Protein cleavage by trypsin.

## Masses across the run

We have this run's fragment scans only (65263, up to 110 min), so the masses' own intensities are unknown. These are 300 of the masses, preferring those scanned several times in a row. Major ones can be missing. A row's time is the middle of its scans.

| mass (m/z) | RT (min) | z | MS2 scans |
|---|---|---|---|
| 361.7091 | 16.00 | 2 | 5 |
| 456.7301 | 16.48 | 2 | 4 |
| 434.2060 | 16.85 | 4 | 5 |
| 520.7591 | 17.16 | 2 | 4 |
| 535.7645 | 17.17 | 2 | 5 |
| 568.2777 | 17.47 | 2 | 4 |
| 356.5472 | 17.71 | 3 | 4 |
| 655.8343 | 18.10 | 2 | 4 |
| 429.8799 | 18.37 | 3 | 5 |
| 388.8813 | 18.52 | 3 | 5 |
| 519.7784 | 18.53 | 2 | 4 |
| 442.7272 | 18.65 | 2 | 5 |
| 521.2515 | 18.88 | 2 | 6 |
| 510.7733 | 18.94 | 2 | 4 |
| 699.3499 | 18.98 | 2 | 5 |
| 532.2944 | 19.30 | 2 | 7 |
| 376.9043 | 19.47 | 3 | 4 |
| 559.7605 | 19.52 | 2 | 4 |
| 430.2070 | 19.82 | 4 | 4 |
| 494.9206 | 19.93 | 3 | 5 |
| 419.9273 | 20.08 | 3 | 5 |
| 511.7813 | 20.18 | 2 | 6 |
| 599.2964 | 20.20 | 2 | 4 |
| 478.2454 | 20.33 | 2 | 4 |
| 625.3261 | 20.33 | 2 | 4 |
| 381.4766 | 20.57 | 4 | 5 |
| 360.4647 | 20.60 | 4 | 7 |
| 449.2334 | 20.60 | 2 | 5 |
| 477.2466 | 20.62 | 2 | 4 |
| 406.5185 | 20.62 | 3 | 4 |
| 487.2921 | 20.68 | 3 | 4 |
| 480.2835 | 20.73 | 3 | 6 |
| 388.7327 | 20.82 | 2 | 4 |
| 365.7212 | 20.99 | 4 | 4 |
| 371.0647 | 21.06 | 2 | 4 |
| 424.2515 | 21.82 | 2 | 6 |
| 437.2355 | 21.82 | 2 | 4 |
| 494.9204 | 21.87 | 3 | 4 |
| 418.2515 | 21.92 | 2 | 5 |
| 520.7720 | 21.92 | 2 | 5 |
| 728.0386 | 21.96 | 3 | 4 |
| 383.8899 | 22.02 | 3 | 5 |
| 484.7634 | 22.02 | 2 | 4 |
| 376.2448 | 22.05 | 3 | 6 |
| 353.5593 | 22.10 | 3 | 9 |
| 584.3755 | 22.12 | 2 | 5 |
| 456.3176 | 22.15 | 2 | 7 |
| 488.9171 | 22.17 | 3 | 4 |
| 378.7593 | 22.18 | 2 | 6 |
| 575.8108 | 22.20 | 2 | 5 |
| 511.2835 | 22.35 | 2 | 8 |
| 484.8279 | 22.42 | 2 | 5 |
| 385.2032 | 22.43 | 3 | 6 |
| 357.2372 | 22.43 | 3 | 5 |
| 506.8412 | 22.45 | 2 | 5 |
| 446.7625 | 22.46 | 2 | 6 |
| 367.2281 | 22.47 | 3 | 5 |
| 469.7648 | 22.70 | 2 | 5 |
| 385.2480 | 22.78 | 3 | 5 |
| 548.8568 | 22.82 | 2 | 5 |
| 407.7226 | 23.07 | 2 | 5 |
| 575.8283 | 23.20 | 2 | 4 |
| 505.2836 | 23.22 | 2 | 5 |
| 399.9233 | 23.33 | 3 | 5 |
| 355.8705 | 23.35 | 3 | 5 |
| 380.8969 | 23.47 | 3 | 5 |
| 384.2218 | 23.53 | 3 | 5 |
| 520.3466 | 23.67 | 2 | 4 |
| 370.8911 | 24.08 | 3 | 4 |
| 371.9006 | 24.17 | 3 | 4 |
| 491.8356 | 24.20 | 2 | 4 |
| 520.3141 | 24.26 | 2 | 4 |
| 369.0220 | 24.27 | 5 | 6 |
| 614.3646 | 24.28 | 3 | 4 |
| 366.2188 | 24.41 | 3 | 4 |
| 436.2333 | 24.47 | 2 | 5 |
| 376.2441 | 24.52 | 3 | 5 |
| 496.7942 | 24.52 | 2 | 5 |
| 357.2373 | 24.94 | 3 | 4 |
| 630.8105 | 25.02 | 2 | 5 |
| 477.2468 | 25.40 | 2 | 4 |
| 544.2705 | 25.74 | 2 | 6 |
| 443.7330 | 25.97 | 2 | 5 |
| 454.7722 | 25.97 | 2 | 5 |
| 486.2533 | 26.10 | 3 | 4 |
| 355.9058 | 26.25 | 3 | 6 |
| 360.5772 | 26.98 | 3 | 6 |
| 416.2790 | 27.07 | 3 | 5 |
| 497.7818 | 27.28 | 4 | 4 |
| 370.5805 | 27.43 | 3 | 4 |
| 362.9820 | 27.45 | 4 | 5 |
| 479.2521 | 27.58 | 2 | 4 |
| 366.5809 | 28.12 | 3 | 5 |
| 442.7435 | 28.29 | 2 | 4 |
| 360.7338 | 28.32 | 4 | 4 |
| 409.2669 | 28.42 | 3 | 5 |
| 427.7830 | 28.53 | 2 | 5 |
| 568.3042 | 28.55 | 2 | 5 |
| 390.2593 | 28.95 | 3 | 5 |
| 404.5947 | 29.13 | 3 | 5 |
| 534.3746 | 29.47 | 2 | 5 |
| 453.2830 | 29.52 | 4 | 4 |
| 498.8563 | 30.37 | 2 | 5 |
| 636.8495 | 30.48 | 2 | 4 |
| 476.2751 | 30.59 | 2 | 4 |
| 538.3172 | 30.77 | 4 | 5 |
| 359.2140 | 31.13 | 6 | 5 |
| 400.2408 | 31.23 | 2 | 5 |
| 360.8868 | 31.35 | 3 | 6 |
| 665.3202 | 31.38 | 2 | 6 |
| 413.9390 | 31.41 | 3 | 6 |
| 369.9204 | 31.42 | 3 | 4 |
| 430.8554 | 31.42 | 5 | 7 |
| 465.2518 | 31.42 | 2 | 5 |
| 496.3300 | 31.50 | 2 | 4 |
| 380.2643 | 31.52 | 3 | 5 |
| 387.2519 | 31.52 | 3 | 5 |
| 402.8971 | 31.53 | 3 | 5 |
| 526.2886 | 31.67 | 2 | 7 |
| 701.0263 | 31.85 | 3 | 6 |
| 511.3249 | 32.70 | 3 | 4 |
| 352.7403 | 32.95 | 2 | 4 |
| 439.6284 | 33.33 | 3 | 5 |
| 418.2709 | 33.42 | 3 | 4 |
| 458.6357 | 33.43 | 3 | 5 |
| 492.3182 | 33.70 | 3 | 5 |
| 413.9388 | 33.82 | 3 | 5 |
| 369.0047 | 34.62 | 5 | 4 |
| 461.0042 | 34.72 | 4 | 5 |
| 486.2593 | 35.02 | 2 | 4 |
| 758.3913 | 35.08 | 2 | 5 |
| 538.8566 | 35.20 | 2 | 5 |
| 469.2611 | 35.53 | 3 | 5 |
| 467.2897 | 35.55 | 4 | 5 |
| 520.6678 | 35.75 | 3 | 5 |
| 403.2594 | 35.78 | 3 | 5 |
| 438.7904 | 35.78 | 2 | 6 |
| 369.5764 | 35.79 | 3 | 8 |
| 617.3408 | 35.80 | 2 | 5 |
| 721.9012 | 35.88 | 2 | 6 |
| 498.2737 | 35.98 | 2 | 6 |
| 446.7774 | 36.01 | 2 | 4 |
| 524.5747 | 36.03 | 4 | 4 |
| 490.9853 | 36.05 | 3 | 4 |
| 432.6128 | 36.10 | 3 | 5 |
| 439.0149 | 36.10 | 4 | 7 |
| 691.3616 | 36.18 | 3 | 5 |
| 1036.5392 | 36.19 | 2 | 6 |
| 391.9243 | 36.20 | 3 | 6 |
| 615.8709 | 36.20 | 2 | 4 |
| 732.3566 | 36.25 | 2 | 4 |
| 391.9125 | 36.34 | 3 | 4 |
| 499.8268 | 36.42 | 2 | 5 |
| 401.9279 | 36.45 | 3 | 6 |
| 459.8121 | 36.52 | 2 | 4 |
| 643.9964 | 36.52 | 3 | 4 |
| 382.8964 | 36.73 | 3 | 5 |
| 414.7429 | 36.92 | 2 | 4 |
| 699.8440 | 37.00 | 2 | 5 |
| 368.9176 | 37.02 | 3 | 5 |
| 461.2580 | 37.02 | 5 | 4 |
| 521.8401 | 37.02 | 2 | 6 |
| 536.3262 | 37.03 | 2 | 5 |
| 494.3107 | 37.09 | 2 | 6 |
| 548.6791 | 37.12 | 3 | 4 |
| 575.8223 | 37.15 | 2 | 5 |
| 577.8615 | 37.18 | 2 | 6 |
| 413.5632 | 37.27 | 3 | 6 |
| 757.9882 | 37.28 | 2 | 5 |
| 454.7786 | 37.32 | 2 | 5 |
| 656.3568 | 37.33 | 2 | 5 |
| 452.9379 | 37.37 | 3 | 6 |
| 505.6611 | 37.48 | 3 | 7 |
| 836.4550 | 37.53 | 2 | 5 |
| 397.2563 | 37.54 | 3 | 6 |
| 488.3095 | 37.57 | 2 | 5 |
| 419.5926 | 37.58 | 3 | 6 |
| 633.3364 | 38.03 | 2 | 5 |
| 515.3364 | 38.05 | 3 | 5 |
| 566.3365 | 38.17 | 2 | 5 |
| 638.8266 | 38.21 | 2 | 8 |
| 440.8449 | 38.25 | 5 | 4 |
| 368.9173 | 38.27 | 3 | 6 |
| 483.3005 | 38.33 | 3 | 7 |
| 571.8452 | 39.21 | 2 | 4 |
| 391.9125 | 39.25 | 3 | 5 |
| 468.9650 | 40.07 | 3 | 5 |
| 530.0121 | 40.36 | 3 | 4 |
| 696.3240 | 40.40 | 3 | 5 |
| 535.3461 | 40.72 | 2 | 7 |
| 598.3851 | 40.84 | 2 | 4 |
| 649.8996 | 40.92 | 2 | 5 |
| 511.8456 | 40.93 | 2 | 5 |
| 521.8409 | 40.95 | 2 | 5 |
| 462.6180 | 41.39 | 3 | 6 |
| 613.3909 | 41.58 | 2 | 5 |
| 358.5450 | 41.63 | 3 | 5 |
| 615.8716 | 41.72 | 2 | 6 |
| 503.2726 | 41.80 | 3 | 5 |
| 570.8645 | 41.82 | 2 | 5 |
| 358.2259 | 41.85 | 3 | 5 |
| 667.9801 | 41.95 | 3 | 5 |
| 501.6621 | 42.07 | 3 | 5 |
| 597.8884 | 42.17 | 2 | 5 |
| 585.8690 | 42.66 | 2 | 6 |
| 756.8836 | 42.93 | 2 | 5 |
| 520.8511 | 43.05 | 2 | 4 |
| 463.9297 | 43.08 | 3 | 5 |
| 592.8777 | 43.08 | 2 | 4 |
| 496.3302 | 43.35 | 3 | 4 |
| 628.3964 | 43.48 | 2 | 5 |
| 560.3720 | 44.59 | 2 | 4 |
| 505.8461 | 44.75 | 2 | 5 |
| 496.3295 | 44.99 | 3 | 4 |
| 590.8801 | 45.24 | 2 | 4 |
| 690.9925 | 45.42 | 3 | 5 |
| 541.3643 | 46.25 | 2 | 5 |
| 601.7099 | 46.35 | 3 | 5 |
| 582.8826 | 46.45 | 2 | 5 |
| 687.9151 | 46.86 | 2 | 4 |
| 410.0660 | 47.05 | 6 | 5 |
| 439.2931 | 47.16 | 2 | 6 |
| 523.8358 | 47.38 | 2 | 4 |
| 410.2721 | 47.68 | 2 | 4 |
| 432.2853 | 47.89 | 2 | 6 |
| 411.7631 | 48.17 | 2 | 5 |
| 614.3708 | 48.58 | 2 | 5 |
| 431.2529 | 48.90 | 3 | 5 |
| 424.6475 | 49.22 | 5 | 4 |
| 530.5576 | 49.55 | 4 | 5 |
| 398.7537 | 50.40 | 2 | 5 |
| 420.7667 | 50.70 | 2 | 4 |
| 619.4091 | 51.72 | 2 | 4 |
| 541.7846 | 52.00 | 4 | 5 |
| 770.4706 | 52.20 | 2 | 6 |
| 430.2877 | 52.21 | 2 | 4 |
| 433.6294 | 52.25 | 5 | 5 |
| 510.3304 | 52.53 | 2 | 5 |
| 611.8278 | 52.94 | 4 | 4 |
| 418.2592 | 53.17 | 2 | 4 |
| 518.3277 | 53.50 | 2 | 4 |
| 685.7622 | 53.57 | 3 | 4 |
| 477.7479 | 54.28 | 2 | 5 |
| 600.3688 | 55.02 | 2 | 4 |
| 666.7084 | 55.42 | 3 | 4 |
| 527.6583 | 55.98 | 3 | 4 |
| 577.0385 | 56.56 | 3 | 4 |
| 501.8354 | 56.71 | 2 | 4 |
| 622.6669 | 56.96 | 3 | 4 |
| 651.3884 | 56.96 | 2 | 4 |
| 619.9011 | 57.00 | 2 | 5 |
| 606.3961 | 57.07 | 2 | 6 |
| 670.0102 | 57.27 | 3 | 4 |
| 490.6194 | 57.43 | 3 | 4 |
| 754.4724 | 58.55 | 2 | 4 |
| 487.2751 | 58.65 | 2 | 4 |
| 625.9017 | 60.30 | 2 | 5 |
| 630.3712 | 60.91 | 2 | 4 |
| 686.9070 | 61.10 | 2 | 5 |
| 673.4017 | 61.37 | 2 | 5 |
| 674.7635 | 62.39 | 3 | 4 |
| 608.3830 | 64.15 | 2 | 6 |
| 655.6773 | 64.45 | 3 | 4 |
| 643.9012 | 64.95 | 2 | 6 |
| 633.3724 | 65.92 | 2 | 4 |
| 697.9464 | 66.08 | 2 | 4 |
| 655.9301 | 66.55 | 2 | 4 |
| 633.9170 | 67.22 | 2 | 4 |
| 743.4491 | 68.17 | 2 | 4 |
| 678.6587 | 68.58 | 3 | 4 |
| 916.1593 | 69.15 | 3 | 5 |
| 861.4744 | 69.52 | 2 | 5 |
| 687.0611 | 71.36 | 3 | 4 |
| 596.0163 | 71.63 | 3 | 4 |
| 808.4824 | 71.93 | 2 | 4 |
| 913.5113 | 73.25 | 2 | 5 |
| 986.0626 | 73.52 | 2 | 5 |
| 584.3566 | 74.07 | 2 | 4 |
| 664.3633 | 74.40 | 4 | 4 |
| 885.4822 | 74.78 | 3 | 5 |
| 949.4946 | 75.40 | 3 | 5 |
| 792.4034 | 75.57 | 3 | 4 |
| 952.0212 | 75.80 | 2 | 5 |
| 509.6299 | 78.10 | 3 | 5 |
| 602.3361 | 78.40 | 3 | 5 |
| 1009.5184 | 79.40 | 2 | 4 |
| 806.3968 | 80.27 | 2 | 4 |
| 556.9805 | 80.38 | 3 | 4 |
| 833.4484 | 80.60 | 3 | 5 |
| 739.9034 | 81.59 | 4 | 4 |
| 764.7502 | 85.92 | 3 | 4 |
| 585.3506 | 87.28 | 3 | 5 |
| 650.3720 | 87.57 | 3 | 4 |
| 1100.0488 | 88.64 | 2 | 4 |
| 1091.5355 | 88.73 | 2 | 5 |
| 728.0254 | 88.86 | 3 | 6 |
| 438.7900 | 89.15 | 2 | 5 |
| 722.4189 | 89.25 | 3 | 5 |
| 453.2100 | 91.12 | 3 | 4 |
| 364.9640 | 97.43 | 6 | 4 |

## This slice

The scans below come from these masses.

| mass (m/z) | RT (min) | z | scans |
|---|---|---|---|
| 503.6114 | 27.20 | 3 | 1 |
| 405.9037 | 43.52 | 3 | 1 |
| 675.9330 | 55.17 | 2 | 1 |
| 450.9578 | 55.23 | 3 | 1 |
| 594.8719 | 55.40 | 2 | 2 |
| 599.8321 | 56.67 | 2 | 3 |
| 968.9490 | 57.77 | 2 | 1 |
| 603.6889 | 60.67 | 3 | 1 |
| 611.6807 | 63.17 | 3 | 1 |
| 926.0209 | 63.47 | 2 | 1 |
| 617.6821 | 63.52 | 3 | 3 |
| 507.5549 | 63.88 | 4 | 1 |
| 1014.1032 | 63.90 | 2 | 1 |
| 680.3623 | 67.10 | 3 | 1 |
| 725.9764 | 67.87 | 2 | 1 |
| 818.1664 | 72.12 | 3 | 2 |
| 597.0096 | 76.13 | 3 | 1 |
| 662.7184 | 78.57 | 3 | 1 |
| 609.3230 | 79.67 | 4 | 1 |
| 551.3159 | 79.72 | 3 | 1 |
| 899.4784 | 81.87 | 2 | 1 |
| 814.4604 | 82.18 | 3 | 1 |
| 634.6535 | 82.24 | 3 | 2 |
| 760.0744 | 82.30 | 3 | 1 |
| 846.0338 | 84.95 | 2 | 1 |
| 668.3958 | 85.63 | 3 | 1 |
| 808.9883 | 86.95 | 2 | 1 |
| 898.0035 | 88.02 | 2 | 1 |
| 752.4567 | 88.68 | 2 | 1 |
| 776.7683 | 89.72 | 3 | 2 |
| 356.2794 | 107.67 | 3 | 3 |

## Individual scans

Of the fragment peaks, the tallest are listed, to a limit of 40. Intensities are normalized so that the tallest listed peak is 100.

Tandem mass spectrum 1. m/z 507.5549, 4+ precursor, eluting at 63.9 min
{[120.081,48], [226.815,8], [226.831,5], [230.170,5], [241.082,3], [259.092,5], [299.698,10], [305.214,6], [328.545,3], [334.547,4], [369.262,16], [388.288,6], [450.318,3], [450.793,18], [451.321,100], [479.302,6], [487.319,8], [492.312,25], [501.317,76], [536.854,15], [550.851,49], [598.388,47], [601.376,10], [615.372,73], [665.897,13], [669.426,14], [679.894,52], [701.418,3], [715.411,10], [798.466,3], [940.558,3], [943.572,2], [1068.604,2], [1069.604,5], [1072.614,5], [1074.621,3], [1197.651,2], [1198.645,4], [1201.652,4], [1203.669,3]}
Leading candidate: [+304.2071]-K[+304.2071]YTVEEAFK[+304.2071] (99%)
Labelled peaks: 120.081 imm. F | 241.082 int. EE-H2O | 259.092 int. EE | 299.698 y2^2 | 305.214 whole tag | 369.262 b1^2 | 450.793 b2^2 | 451.321 y1 | 492.312 b3-H2O^2 | 501.317 b3^2 | 550.851 b4^2 | 598.388 y2 | 615.372 b5^2 | 669.426 y3 | 679.894 b6^2 | 715.411 b7^2 | 798.466 y4

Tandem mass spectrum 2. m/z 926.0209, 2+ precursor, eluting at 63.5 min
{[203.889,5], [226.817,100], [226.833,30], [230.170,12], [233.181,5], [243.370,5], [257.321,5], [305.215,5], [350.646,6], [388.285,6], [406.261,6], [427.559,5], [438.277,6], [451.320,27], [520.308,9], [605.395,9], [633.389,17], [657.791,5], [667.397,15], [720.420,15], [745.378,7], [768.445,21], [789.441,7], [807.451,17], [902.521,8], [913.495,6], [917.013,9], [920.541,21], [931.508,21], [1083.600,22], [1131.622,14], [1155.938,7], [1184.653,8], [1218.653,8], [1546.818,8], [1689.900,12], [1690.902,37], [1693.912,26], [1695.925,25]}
Leading candidate: [+304.2071]-TNLSSLYTSEK[+304.2071] (99%)
Labelled peaks: 305.215 whole tag | 406.261 b1 | 451.320 y1 | 520.308 b2 | 605.395 a3 | 633.389 b3 | 667.397 y3 | 720.420 b4 | 768.445 y4 | 789.441 b5-H2O | 807.451 b5 | 902.521 b6-H2O | 913.495 y5-H2O | 917.013 parent-H2O^2 | 920.541 b6 | 931.508 y5 | 1083.600 b7 | 1131.622 y7 | 1184.653 b8 | 1218.653 y8

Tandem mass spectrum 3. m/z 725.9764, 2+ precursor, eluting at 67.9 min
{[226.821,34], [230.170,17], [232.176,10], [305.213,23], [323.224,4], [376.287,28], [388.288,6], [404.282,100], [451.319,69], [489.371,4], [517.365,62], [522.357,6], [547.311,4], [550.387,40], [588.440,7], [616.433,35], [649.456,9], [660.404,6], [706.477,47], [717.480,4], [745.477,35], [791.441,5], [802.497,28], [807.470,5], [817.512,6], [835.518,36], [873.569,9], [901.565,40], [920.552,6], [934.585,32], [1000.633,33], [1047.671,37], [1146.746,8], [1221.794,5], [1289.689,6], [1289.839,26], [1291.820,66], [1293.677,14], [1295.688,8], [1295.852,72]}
Leading candidate: [+304.2071]-VIVEGVVK[+304.2071] (99%)
Labelled peaks: 305.213 whole tag | 376.287 a1 | 404.282 b1 | 451.319 y1 | 489.371 a2 | 517.365 b2 | 550.387 y2 | 588.440 a3 | 616.433 b3 | 649.456 y3 | 706.477 y4 | 717.480 a4 | 745.477 b4 | 802.497 b5 | 817.512 y5-H2O | 835.518 y5 | 873.569 a6 | 901.565 b6 | 934.585 y6 | 1000.633 b7 | 1047.671 y7

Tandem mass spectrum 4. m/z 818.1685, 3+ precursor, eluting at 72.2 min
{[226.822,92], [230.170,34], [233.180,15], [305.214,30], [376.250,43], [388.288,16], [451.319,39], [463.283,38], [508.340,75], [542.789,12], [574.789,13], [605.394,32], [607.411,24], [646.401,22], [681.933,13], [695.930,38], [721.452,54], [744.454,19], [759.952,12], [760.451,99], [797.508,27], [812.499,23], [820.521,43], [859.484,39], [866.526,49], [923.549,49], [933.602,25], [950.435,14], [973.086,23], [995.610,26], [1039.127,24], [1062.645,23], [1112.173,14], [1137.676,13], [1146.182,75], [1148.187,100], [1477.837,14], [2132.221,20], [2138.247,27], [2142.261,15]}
Leading candidate: [+304.2071]-ASPALDK[+304.2071]VEIVNVGK[+304.2071] (70%); or [+304.2071]-ASPALDK[+304.2071]VELVNVGK[+304.2071] (30%)
These differ only by I and L, which have the same mass.
Labelled peaks for the leading candidate: 305.214 whole tag | 376.250 b1 | 451.319 y1 | 463.283 b2 | 508.340 y2 | 607.411 y3 | 646.401 b7^2 | 695.930 b8^2 | 721.452 y4 | 744.454 b5 | 760.451 b9^2 | 797.508 y9^2 | 812.499 parent-NH3^3 | 820.521 y5 | 859.484 b6 | 866.526 b11^2 | 923.549 b12^2 | 933.602 y6 | 973.086 b13^2 | 995.610 y13^2 | 1039.127 y14^2 | 1062.645 y7

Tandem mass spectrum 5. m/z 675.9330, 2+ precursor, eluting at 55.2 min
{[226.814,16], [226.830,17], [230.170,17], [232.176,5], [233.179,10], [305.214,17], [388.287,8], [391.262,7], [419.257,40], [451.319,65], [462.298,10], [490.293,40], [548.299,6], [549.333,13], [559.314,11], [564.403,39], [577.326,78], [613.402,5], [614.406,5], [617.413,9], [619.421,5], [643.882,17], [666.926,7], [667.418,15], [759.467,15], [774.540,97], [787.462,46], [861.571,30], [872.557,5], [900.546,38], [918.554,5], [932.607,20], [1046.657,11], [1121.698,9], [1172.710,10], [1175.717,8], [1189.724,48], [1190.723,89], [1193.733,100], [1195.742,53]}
Leading candidate: [+304.2071]-NASPILK[+304.2071] (98%)
Labelled peaks: 305.214 whole tag | 391.262 a1 | 419.257 b1 | 451.319 y1 | 462.298 a2 | 490.293 b2 | 549.333 a3 | 559.314 b3-H2O | 564.403 y2 | 577.326 b3 | 666.926 parent-H2O^2 | 667.418 parent-NH3^2 | 759.467 a5 | 774.540 y4 | 787.462 b5 | 861.571 y5 | 900.546 b6 | 932.607 y6

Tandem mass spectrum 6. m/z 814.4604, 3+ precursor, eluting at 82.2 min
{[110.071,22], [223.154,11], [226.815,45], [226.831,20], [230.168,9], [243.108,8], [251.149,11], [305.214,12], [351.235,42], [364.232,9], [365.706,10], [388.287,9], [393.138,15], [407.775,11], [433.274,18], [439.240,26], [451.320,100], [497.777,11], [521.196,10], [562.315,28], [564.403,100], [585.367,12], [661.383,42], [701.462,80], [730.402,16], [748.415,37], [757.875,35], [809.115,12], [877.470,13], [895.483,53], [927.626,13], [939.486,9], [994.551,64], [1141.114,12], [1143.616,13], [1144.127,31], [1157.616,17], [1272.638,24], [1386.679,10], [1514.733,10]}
Leading candidate: [+304.2071]-QEVSFVYDNQLLHLK[+304.2071] (99%)
Labelled peaks: 110.071 imm. H | 223.154 int. LH-CO | 243.108 int. NQ | 251.149 int. LH | 305.214 whole tag | 351.235 y3^2 | 364.232 int. LLH | 393.138 int. YDN | 407.775 y4^2 | 433.274 b1 | 451.320 y1 | 521.196 int. YDNQ | 562.315 b2 | 564.403 y2 | 585.367 y7^2 | 661.383 b3 | 701.462 y3 | 730.402 b4-H2O | 748.415 b4 | 877.470 b5-H2O | 895.483 b5 | 927.626 y5 | 939.486 b13^2 | 994.551 b6 | 1157.616 b7 | 1272.638 b8 | 1386.679 b9 | 1514.733 b10

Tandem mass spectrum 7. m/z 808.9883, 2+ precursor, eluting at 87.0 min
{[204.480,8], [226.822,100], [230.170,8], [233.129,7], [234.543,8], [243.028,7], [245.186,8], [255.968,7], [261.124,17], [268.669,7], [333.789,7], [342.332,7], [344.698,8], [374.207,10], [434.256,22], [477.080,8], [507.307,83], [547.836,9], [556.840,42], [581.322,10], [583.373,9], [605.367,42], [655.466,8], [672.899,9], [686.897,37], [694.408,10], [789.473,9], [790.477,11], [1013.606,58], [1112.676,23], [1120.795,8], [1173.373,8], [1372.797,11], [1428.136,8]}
Leading candidate: no reliable match

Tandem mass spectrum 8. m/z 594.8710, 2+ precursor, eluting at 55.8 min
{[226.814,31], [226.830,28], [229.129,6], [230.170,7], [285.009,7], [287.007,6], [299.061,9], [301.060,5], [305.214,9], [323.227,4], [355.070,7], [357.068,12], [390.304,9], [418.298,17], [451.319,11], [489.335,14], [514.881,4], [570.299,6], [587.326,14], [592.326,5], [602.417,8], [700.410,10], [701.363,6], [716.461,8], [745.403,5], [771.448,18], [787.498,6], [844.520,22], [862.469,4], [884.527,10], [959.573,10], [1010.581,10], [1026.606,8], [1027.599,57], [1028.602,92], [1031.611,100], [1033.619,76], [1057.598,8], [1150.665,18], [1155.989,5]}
Leading candidate: [+304.2071]-LAIGGAGVAR (99%)
Labelled peaks: 229.129 y2-NH3 | 305.214 whole tag | 390.304 a1 | 418.298 b1 | 489.335 b2 | 570.299 y7-NH3 | 587.326 y7 | 602.417 b3 | 700.410 y8 | 716.461 b5 | 771.448 y9 | 787.498 b6 | 844.520 b7

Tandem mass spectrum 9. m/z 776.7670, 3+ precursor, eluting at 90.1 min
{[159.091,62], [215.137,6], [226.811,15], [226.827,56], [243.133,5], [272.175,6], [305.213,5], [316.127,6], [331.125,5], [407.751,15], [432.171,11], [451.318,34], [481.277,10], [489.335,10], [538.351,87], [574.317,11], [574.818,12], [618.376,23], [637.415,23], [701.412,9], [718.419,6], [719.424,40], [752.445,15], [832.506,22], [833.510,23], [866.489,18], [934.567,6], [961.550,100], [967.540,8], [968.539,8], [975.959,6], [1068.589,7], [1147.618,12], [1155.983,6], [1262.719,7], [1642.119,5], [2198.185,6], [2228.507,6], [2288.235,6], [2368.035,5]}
Leading candidate: [+304.2071]-ALETLEWLTTNDVSK[+304.2071] (99%)
Labelled peaks: 159.091 imm. W | 215.137 int. TL | 243.133 int. LE | 305.213 whole tag | 316.127 int. EW | 331.125 int. TND | 432.171 int. TTND | 451.318 y1 | 489.335 b2 | 538.351 y2 | 618.376 b3 | 637.415 y3 | 701.412 b4-H2O | 719.424 b4 | 752.445 y4 | 832.506 b5 | 833.510 b5+i | 866.489 y5 | 961.550 b6 | 967.540 y6 | 968.539 y6+i | 1068.589 y7 | 1147.618 b7

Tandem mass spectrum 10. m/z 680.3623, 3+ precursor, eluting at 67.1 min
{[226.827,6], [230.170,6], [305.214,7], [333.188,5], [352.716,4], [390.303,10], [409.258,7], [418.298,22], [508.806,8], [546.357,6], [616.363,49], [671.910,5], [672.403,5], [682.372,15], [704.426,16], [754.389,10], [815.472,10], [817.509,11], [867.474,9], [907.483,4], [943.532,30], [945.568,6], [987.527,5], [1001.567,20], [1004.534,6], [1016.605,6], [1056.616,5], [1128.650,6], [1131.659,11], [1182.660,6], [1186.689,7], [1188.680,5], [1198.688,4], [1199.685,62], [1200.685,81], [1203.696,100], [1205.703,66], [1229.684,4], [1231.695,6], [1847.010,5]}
Leading candidate: [+304.2071]-TFEPQQHLYMTLAR (90%)
Labelled peaks: 305.214 whole tag | 682.372 b3 | 754.389 y6 | 867.474 y7 | 907.483 b5 | 1004.534 y8
Probable co-eluting peptide: [+304.2071]-IQSAIQAVAR (2+), giving 546.357 b2 | 704.426 b4 | 815.472 y8 | 817.509 b5 | 943.532 y9 | 945.568 b6 | 1016.605 b7

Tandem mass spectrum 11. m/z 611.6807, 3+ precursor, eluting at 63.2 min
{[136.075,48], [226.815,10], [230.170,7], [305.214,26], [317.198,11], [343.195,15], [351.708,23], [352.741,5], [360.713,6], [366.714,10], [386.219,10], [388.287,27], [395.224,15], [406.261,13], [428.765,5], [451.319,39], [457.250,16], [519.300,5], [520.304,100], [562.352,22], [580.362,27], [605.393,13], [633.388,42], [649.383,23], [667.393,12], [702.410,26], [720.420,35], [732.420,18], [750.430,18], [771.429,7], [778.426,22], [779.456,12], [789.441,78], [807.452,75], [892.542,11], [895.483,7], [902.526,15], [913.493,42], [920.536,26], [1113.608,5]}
Relative to scan 2, the neutral mass is about 18.01 Da lighter. Shared peaks include scan 2's b1, b2, b3, b4, b5, b6, y1 and y3. Moved by the same mass: scan 2's y4 to 750.430, y5 to 913.493, y7 to 1113.608.
Leading candidate: [+304.2071]-TNLSSLYT[-18.0106]SEK[+304.2071] (70%); or [+304.2071]-TNLSSLYTS[-18.0106]EK[+304.2071] (15%)
Localization is not certain.
Labelled peaks for the leading candidate: 136.075 imm. Y | 305.214 whole tag | 366.714 y4-H2O^2 | 406.261 b1 | 451.319 y1 | 457.250 y5^2 | 520.304 b2 | 562.352 y2-H2O | 580.362 y2 | 605.393 a3 | 633.388 b3 | 649.383 y3-H2O | 667.393 y3 | 702.410 b4-H2O | 720.420 b4 | 732.420 y4-H2O | 750.430 y4 | 779.456 a5 | 789.441 b5-H2O | 807.452 b5 | 892.542 a6 | 895.483 y5-H2O | 902.526 b6-H2O | 913.493 y5 | 920.536 b6 | 1113.608 y7

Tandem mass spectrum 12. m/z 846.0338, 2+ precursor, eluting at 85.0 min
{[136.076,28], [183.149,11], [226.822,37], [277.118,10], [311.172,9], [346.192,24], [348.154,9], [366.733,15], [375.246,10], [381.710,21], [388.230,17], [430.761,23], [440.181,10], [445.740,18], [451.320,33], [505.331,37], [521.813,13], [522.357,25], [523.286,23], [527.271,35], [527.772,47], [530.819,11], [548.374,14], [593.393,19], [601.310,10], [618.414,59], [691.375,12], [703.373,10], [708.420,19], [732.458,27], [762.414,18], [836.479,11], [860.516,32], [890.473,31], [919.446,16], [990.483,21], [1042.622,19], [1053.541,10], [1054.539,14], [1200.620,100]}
Leading candidate: [+304.2071]-LELQIELPK[+304.2071] (90%)
Labelled peaks: 451.320 y1 | 548.374 y2
Probable co-eluting peptide: [+304.2071]-TVINQVTYLPIASEVTDVNR (3+), giving 388.230 y3 | 505.331 b2 | 618.414 b3 | 703.373 y6 | 732.458 b4 | 860.516 b5 | 919.446 y8 | 990.483 y9 | 1200.620 y11

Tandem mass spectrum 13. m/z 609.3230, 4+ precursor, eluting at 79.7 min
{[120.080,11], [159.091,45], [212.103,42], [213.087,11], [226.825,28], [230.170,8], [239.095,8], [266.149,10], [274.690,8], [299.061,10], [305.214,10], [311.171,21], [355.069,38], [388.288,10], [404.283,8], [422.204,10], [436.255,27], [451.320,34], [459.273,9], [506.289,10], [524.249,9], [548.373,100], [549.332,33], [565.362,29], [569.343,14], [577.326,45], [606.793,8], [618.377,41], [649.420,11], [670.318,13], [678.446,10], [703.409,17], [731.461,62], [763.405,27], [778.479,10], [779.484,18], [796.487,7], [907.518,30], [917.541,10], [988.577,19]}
Leading candidate: [+304.2071]-SGGAWMGNFVEQSTLNK[+304.2071] (90%)
Labelled peaks: 120.080 imm. F | 159.091 imm. W | 305.214 whole tag | 451.320 y1 | 506.289 b3 | 549.332 a4 | 565.362 y2 | 577.326 b4 | 678.446 y3 | 763.405 b5

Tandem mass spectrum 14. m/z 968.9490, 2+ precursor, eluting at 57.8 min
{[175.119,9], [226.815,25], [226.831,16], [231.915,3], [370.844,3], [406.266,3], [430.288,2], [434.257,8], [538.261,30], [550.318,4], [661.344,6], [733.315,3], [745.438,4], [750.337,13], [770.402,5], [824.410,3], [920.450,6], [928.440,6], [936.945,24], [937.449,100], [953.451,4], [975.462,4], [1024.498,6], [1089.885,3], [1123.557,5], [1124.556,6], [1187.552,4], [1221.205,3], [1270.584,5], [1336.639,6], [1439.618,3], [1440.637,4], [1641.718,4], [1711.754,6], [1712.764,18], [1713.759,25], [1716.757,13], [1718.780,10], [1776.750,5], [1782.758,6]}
Leading candidate: [+304.2071]-EGSM[+15.9949]YEAVPDFSER (90%)
Labelled peaks: 175.119 y1 | 406.266 a1 | 434.257 b1 | 538.261 y4 | 550.318 a3 | 661.344 b4-CH4SO | 733.315 y6-NH3 | 750.337 y6 | 824.410 b5-CH4SO | 920.450 y8 | 936.945 parent-CH4SO^2 | 953.451 b6-CH4SO | 1123.557 b8-CH4SO | 1124.556 b8-CH4SO+i | 1187.552 b8

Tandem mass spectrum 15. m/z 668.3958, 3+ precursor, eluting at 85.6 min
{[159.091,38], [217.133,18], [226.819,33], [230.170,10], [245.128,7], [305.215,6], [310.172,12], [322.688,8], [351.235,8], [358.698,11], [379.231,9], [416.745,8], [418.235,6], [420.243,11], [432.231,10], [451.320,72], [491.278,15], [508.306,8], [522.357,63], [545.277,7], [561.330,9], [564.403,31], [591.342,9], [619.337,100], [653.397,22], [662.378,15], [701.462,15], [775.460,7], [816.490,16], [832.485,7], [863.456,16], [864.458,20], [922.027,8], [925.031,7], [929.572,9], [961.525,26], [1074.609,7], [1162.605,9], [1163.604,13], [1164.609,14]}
Leading candidate: [+304.2071]-ANATLGEIIN[+0.9840]HLK[+304.2071] (99%)
Labelled peaks: 305.215 whole tag | 351.235 y3^2 | 451.320 y1 | 561.330 b3 | 564.403 y2 | 662.378 b4 | 701.462 y3 | 775.460 b5 | 816.490 y4 | 832.485 b6 | 929.572 y5 | 961.525 b7 | 1074.609 b8

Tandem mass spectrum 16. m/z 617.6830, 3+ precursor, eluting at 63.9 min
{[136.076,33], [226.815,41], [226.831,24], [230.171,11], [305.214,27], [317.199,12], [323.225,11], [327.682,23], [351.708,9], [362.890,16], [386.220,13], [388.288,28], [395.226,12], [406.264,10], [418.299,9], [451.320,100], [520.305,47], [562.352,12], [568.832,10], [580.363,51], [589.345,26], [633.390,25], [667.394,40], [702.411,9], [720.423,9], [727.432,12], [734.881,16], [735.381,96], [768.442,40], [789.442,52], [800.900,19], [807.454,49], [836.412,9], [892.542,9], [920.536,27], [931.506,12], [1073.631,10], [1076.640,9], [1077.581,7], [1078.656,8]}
The same neutral mass as scan 2, in a different charge state and at about the same time. The peaks in common include scan 2's b3, b4, b5, b6, y1, y3, y4 and y5.
Leading candidate: [+304.2071]-TNLSSLYTSEK[+304.2071] (99%)
Labelled peaks: 136.076 imm. Y | 305.214 whole tag | 406.264 b1 | 451.320 y1 | 520.305 b2 | 562.352 y2-H2O | 580.363 y2 | 633.390 b3 | 667.394 y3 | 702.411 b4-H2O | 720.423 b4 | 768.442 y4 | 789.442 b5-H2O | 807.454 b5 | 892.542 a6 | 920.536 b6 | 931.506 y5

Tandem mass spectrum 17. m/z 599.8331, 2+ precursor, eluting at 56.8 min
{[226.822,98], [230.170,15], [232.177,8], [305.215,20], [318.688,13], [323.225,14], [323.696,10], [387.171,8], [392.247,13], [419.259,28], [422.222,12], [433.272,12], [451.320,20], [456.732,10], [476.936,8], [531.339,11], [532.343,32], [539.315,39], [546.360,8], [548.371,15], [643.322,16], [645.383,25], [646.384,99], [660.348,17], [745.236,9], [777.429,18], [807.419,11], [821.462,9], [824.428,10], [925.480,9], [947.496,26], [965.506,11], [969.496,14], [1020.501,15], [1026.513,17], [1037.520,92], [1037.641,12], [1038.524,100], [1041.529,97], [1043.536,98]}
Leading candidate: [+304.2071]-SFPMGTVR (90%)
Labelled peaks: 305.215 whole tag | 392.247 b1 | 539.315 b2 | 643.322 y6-NH3 | 660.348 y6 | 807.419 y7 | 824.428 b5 | 925.480 b6

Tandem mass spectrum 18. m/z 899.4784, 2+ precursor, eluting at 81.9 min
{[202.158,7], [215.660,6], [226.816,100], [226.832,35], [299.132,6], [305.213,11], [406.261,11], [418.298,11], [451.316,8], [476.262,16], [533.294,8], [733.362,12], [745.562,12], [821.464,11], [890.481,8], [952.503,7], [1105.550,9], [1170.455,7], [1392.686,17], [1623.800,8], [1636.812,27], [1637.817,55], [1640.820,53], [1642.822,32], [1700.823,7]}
Leading candidate: [+304.2071]-TTSVQMIAGELGMR (90%)
Labelled peaks: 305.213 whole tag | 406.261 b1 | 476.262 y4 | 733.362 y7 | 821.464 b5 | 952.503 b6 | 1105.550 y10 | 1392.686 y13

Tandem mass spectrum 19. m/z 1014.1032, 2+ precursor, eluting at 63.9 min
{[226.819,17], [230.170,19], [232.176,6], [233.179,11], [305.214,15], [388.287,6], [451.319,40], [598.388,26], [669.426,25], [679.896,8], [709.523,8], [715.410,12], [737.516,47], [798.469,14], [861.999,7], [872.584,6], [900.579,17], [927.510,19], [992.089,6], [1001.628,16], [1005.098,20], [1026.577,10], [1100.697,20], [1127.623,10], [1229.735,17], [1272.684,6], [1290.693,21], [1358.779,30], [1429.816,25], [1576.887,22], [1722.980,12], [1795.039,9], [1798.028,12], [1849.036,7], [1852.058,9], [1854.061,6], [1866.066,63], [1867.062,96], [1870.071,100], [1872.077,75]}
Same neutral mass as scan 1, in a different charge state and at about the same time. Recurring here: scan 1's b6^2, b7^2, y1, y2, y3 and y4.
Leading candidate: [+304.2071]-K[+304.2071]YTVEEAFK[+304.2071] (99%)
Labelled peaks: 305.214 whole tag | 451.319 y1 | 598.388 y2 | 669.426 y3 | 679.896 b6^2 | 709.523 a1 | 715.410 b7^2 | 737.516 b1 | 798.469 y4 | 872.584 a2 | 900.579 b2 | 927.510 y5 | 1001.628 b3 | 1005.098 parent-H2O^2 | 1026.577 y6 | 1100.697 b4 | 1127.623 y7 | 1229.735 b5 | 1272.684 y8-H2O | 1290.693 y8 | 1358.779 b6 | 1429.816 b7 | 1576.887 b8

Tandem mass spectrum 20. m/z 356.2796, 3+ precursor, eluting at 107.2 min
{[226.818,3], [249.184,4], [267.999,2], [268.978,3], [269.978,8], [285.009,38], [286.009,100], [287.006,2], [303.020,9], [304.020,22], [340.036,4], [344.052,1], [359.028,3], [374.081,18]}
Leading candidate: unassigned

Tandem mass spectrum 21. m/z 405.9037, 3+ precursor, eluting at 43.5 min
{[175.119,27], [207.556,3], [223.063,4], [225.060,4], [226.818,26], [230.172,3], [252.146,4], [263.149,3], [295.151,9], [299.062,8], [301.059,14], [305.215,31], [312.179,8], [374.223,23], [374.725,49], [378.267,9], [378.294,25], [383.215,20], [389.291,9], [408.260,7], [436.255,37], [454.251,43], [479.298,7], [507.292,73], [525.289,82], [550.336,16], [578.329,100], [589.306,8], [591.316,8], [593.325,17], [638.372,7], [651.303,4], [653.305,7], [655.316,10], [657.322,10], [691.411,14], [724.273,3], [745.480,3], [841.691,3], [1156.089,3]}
Leading candidate: [+304.2071]-MAAIAAAHR (99%)
Labelled peaks: 175.119 y1 | 263.149 y5^2 | 295.151 y2-NH3 | 305.215 whole tag | 312.179 y2 | 383.215 y3 | 408.260 a1 | 436.255 b1 | 454.251 y4 | 479.298 a2 | 507.292 b2 | 525.289 y5 | 550.336 a3 | 578.329 b3 | 638.372 y6 | 691.411 b4

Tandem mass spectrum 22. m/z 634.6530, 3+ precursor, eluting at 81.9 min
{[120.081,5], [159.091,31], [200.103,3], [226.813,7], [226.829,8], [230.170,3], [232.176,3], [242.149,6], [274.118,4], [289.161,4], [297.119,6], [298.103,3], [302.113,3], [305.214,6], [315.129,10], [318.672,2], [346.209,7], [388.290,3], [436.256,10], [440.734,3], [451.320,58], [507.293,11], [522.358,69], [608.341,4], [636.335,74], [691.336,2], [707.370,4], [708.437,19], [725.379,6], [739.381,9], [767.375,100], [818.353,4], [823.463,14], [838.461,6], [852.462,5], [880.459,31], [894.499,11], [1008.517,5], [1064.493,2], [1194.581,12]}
Leading candidate: [+304.2071]-FAN[+0.9840]SLFVNNWDNR (35%); or something else (65%)
Labelled peaks: 120.081 imm. F | 159.091 imm. W | 289.161 y2 | 305.214 whole tag | 707.370 b4-H2O | 725.379 b4 | 818.353 y6 | 838.461 b5 | 1064.493 y8

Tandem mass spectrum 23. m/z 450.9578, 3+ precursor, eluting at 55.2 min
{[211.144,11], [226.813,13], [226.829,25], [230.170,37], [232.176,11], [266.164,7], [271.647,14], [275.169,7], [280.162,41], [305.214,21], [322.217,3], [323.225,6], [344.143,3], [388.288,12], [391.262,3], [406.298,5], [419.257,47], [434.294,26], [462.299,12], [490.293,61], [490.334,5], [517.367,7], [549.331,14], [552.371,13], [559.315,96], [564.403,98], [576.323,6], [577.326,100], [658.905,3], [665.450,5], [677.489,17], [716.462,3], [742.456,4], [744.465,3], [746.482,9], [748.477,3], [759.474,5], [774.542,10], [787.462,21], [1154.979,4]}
Same neutral mass as scan 5, at another charge and at about the same time. The peaks in common include scan 5's b1, b2, b3, b5, y2 and y4.
Leading candidate: [+304.2071]-NASPILK[+304.2071] (98%)
Labelled peaks: 211.144 int. PI | 305.214 whole tag | 391.262 a1 | 419.257 b1 | 434.294 y1-NH3 | 462.299 a2 | 490.293 b2 | 549.331 a3 | 559.315 b3-H2O | 564.403 y2 | 577.326 b3 | 677.489 y3 | 774.542 y4 | 787.462 b5

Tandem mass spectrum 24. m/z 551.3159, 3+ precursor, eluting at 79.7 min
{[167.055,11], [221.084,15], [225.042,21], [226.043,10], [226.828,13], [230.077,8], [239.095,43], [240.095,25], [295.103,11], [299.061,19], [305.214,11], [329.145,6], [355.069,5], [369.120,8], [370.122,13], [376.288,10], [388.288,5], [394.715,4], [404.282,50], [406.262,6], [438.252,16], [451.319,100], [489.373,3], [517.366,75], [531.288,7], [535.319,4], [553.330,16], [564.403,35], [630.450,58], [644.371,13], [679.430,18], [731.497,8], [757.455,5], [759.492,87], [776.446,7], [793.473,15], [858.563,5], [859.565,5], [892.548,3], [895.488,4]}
Leading candidate: [+304.2071]-TFPSSAILNLER (90%)
Labelled peaks: 305.214 whole tag | 406.262 b1 | 531.288 y4 | 535.319 b2-H2O | 553.330 b2 | 644.371 y5 | 757.455 y6 | 895.488 b6

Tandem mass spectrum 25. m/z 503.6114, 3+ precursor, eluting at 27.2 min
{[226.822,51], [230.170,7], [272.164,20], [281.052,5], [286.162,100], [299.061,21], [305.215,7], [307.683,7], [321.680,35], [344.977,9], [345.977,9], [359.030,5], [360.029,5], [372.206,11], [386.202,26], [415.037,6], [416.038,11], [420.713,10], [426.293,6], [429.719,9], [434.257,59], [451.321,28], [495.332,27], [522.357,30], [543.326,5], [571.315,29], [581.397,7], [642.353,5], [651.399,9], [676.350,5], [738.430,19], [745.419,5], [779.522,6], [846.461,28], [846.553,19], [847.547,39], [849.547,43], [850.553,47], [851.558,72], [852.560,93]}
Leading candidate: [+304.2071]-EHAESEAK[+304.2071] (99%)
Labelled peaks: 286.162 b2^2 | 305.215 whole tag | 321.680 b3^2 | 386.202 b4^2 | 420.713 b5-H2O^2 | 429.719 b5^2 | 434.257 b1 | 451.321 y1 | 522.357 y2 | 543.326 a2 | 571.315 b2 | 642.353 b3 | 651.399 y3 | 738.430 y4

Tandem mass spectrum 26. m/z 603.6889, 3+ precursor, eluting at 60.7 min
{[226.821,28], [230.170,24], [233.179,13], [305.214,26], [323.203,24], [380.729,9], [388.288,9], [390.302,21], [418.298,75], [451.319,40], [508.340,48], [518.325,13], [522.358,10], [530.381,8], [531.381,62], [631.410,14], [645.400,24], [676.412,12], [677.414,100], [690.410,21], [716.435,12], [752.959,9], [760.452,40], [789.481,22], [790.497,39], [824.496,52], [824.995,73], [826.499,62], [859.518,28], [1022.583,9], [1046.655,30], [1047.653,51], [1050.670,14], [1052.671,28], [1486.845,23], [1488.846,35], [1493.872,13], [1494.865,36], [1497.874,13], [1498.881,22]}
Leading candidate: [+304.2071]-VNLEVYAAHGK[+304.2071] (99%)
Labelled peaks: 305.214 whole tag | 323.203 y3^2 | 451.319 y1 | 508.340 y2 | 518.325 b2 | 631.410 b3 | 645.400 y3 | 716.435 y4 | 760.452 b4 | 859.518 b5 | 1022.583 b6

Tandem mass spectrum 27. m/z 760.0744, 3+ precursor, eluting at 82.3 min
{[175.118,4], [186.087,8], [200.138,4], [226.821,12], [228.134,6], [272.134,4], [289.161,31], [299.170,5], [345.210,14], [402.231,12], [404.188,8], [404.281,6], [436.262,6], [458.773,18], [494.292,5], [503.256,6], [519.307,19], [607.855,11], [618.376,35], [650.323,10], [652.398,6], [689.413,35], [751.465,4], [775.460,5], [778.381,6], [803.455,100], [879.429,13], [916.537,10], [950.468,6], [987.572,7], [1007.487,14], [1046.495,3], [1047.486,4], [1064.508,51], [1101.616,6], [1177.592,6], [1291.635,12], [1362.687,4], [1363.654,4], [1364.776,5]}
Leading candidate: [+304.2071]-VDVANIANLGGATQFVDNR (99%)
Labelled peaks: 175.118 y1 | 186.087 int. AN | 200.138 int. NI-CO | 228.134 int. NI | 272.134 y2-NH3 | 289.161 y2 | 299.170 int. ANI | 404.188 y3 | 404.281 b1 | 503.256 y4 | 519.307 b2 | 618.376 b3 | 650.323 y5 | 689.413 b4 | 775.460 a5 | 778.381 y6 | 803.455 b5 | 879.429 y7 | 916.537 b6 | 950.468 y8 | 987.572 b7 | 1007.487 y9 | 1046.495 y10-H2O | 1047.486 y10-NH3 | 1064.508 y10 | 1101.616 b8 | 1177.592 y11 | 1291.635 y12

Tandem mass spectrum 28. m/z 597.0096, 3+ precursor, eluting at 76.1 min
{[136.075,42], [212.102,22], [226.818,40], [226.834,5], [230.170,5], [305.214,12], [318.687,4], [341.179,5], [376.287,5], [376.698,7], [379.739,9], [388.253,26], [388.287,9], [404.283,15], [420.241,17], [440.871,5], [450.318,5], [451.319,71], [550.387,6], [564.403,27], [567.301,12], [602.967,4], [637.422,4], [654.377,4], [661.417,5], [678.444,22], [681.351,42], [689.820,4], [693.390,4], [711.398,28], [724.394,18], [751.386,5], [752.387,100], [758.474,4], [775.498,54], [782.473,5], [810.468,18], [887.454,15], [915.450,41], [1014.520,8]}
Leading candidate: [+304.2071]-DFNAYVPNLK[+304.2071] (99%)
Labelled peaks: 136.075 imm. Y | 212.102 int. PN | 305.214 whole tag | 379.739 y4-NH3^2 | 388.253 y4^2 | 420.241 b1 | 451.319 y1 | 564.403 y2 | 661.417 y3-NH3 | 678.444 y3 | 681.351 b3 | 724.394 a4 | 752.387 b4 | 758.474 y4-NH3 | 775.498 y4 | 887.454 a5 | 915.450 b5 | 1014.520 b6

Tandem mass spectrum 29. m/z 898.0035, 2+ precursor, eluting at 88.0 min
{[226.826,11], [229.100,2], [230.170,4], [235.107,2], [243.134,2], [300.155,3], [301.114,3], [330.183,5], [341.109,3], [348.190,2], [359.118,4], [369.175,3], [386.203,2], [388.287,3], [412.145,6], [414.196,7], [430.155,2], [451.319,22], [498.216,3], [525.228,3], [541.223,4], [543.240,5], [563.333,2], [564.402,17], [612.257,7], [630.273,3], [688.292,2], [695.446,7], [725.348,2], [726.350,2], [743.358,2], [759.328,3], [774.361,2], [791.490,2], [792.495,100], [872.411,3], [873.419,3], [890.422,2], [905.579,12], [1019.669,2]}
Leading candidate: FSLEGGDALIPMLK[+304.2071] (99%)
Labelled peaks: 229.100 int. PM | 235.107 b2 | 243.134 int. LE | 300.155 int. LEG | 301.114 int. GGDA | 330.183 b3-H2O | 348.190 b3 | 359.118 int. EGGD | 451.319 y1 | 564.402 y2 | 688.292 b7-H2O | 695.446 y3 | 759.328 b8-H2O | 792.495 y4 | 872.411 b9-H2O | 873.419 b9-H2O+i | 890.422 b9 | 905.579 y5

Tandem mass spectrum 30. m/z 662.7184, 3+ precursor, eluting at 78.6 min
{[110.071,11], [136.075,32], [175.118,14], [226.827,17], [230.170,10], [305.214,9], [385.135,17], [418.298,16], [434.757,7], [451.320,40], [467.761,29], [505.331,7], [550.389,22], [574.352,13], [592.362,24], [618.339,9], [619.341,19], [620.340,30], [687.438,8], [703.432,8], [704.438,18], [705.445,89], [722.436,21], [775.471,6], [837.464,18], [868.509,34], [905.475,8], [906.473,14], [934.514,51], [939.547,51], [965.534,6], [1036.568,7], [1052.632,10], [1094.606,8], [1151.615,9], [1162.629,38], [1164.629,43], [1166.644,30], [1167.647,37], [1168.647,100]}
Leading candidate: [+304.2071]-SLSLYAIPDGDVK[+304.2071] (98%)
Labelled peaks: 136.075 imm. Y | 305.214 whole tag | 385.135 int. PDGD | 451.320 y1 | 467.761 y6^2 | 505.331 b2 | 550.389 y2 | 574.352 b3-H2O | 592.362 b3 | 687.438 b4-H2O | 705.445 b4 | 722.436 y4 | 837.464 y5 | 868.509 b5 | 934.514 y6 | 939.547 b6 | 1052.632 b7

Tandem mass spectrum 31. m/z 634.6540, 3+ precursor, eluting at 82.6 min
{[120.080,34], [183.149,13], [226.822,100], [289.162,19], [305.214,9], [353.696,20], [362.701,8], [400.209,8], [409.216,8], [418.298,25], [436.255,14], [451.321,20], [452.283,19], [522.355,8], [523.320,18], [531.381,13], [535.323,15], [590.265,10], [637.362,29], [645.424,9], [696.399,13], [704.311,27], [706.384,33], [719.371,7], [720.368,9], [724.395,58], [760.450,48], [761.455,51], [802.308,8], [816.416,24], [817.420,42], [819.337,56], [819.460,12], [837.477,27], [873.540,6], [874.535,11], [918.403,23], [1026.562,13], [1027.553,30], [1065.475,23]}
Leading candidate: [+304.2071]-FANSLFVN[+0.9840]NWDNR (95%)
Labelled peaks: 120.080 imm. F | 289.162 y2 | 305.214 whole tag | 452.283 b1 | 523.320 b2 | 590.265 y4 | 637.362 b3 | 696.399 a4 | 704.311 y5 | 706.384 b4-H2O | 724.395 b4 | 802.308 y6-NH3 | 819.337 y6 | 837.477 b5 | 918.403 y7 | 1065.475 y8

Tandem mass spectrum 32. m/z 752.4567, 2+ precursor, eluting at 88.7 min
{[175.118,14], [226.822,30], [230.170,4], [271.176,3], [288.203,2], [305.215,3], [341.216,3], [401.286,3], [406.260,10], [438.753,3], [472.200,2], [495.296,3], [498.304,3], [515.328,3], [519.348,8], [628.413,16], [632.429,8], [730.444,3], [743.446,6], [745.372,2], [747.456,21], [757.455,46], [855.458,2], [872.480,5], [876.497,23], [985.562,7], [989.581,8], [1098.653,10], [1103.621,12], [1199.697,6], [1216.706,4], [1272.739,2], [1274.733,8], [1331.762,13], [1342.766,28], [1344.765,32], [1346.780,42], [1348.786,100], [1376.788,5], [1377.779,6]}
Leading candidate: [+304.2071]-TLIDELNLLR (99%)
Labelled peaks: 175.118 y1 | 271.176 y2-NH3 | 288.203 y2 | 305.215 whole tag | 341.216 int. LNL | 401.286 y3 | 406.260 b1 | 472.200 int. DELN | 498.304 y4-NH3 | 515.328 y4 | 519.348 b2 | 628.413 y5 | 632.429 b3 | 743.446 parent-H2O^2 | 747.456 b4 | 757.455 y6 | 855.458 y7-NH3 | 872.480 y7 | 876.497 b5 | 985.562 y8 | 989.581 b6 | 1098.653 y9 | 1103.621 b7 | 1216.706 b8

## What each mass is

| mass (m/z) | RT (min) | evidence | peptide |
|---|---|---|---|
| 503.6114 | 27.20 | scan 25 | [+304.2071]-EHAESEAK[+304.2071] |
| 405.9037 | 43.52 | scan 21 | [+304.2071]-MAAIAAAHR |
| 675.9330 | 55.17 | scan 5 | [+304.2071]-NASPILK[+304.2071] |
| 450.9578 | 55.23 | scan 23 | [+304.2071]-NASPILK[+304.2071] |
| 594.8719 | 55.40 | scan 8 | [+304.2071]-LAIGGAGVAR |
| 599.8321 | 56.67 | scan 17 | [+304.2071]-SFPMGTVR |
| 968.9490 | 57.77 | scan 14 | [+304.2071]-EGSM[+15.9949]YEAVPDFSER |
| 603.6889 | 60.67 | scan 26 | [+304.2071]-VNLEVYAAHGK[+304.2071] |
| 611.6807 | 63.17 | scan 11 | [+304.2071]-TNLSSLYT[-18.0106]SEK[+304.2071] (site uncertain) |
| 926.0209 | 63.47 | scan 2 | [+304.2071]-TNLSSLYTSEK[+304.2071] |
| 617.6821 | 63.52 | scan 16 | [+304.2071]-TNLSSLYTSEK[+304.2071] |
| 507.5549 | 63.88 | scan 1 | [+304.2071]-K[+304.2071]YTVEEAFK[+304.2071] |
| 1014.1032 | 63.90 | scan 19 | [+304.2071]-K[+304.2071]YTVEEAFK[+304.2071] |
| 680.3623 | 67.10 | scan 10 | [+304.2071]-TFEPQQHLYMTLAR |
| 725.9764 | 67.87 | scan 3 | [+304.2071]-VIVEGVVK[+304.2071] |
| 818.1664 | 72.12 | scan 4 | [+304.2071]-ASPALDK[+304.2071]VEIVNVGK[+304.2071] (I or L uncertain) |
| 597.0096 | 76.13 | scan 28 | [+304.2071]-DFNAYVPNLK[+304.2071] |
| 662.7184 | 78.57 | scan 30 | [+304.2071]-SLSLYAIPDGDVK[+304.2071] |
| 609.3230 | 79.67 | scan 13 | [+304.2071]-SGGAWMGNFVEQSTLNK[+304.2071] |
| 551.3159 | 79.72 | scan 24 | [+304.2071]-TFPSSAILNLER |
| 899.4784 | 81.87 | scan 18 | [+304.2071]-TTSVQMIAGELGMR |
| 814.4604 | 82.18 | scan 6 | [+304.2071]-QEVSFVYDNQLLHLK[+304.2071] |
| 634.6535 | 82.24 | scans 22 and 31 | [+304.2071]-FANSLFVN[+0.9840]NWDNR |
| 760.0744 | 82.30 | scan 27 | [+304.2071]-VDVANIANLGGATQFVDNR |
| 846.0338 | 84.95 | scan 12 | [+304.2071]-LELQIELPK[+304.2071] |
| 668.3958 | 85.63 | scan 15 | [+304.2071]-ANATLGEIIN[+0.9840]HLK[+304.2071] |
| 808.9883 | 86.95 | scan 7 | not assigned |
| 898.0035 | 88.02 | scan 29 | FSLEGGDALIPMLK[+304.2071] |
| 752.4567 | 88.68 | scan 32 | [+304.2071]-TLIDELNLLR |
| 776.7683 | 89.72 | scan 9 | [+304.2071]-ALETLEWLTTNDVSK[+304.2071] |
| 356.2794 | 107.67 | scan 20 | not assigned |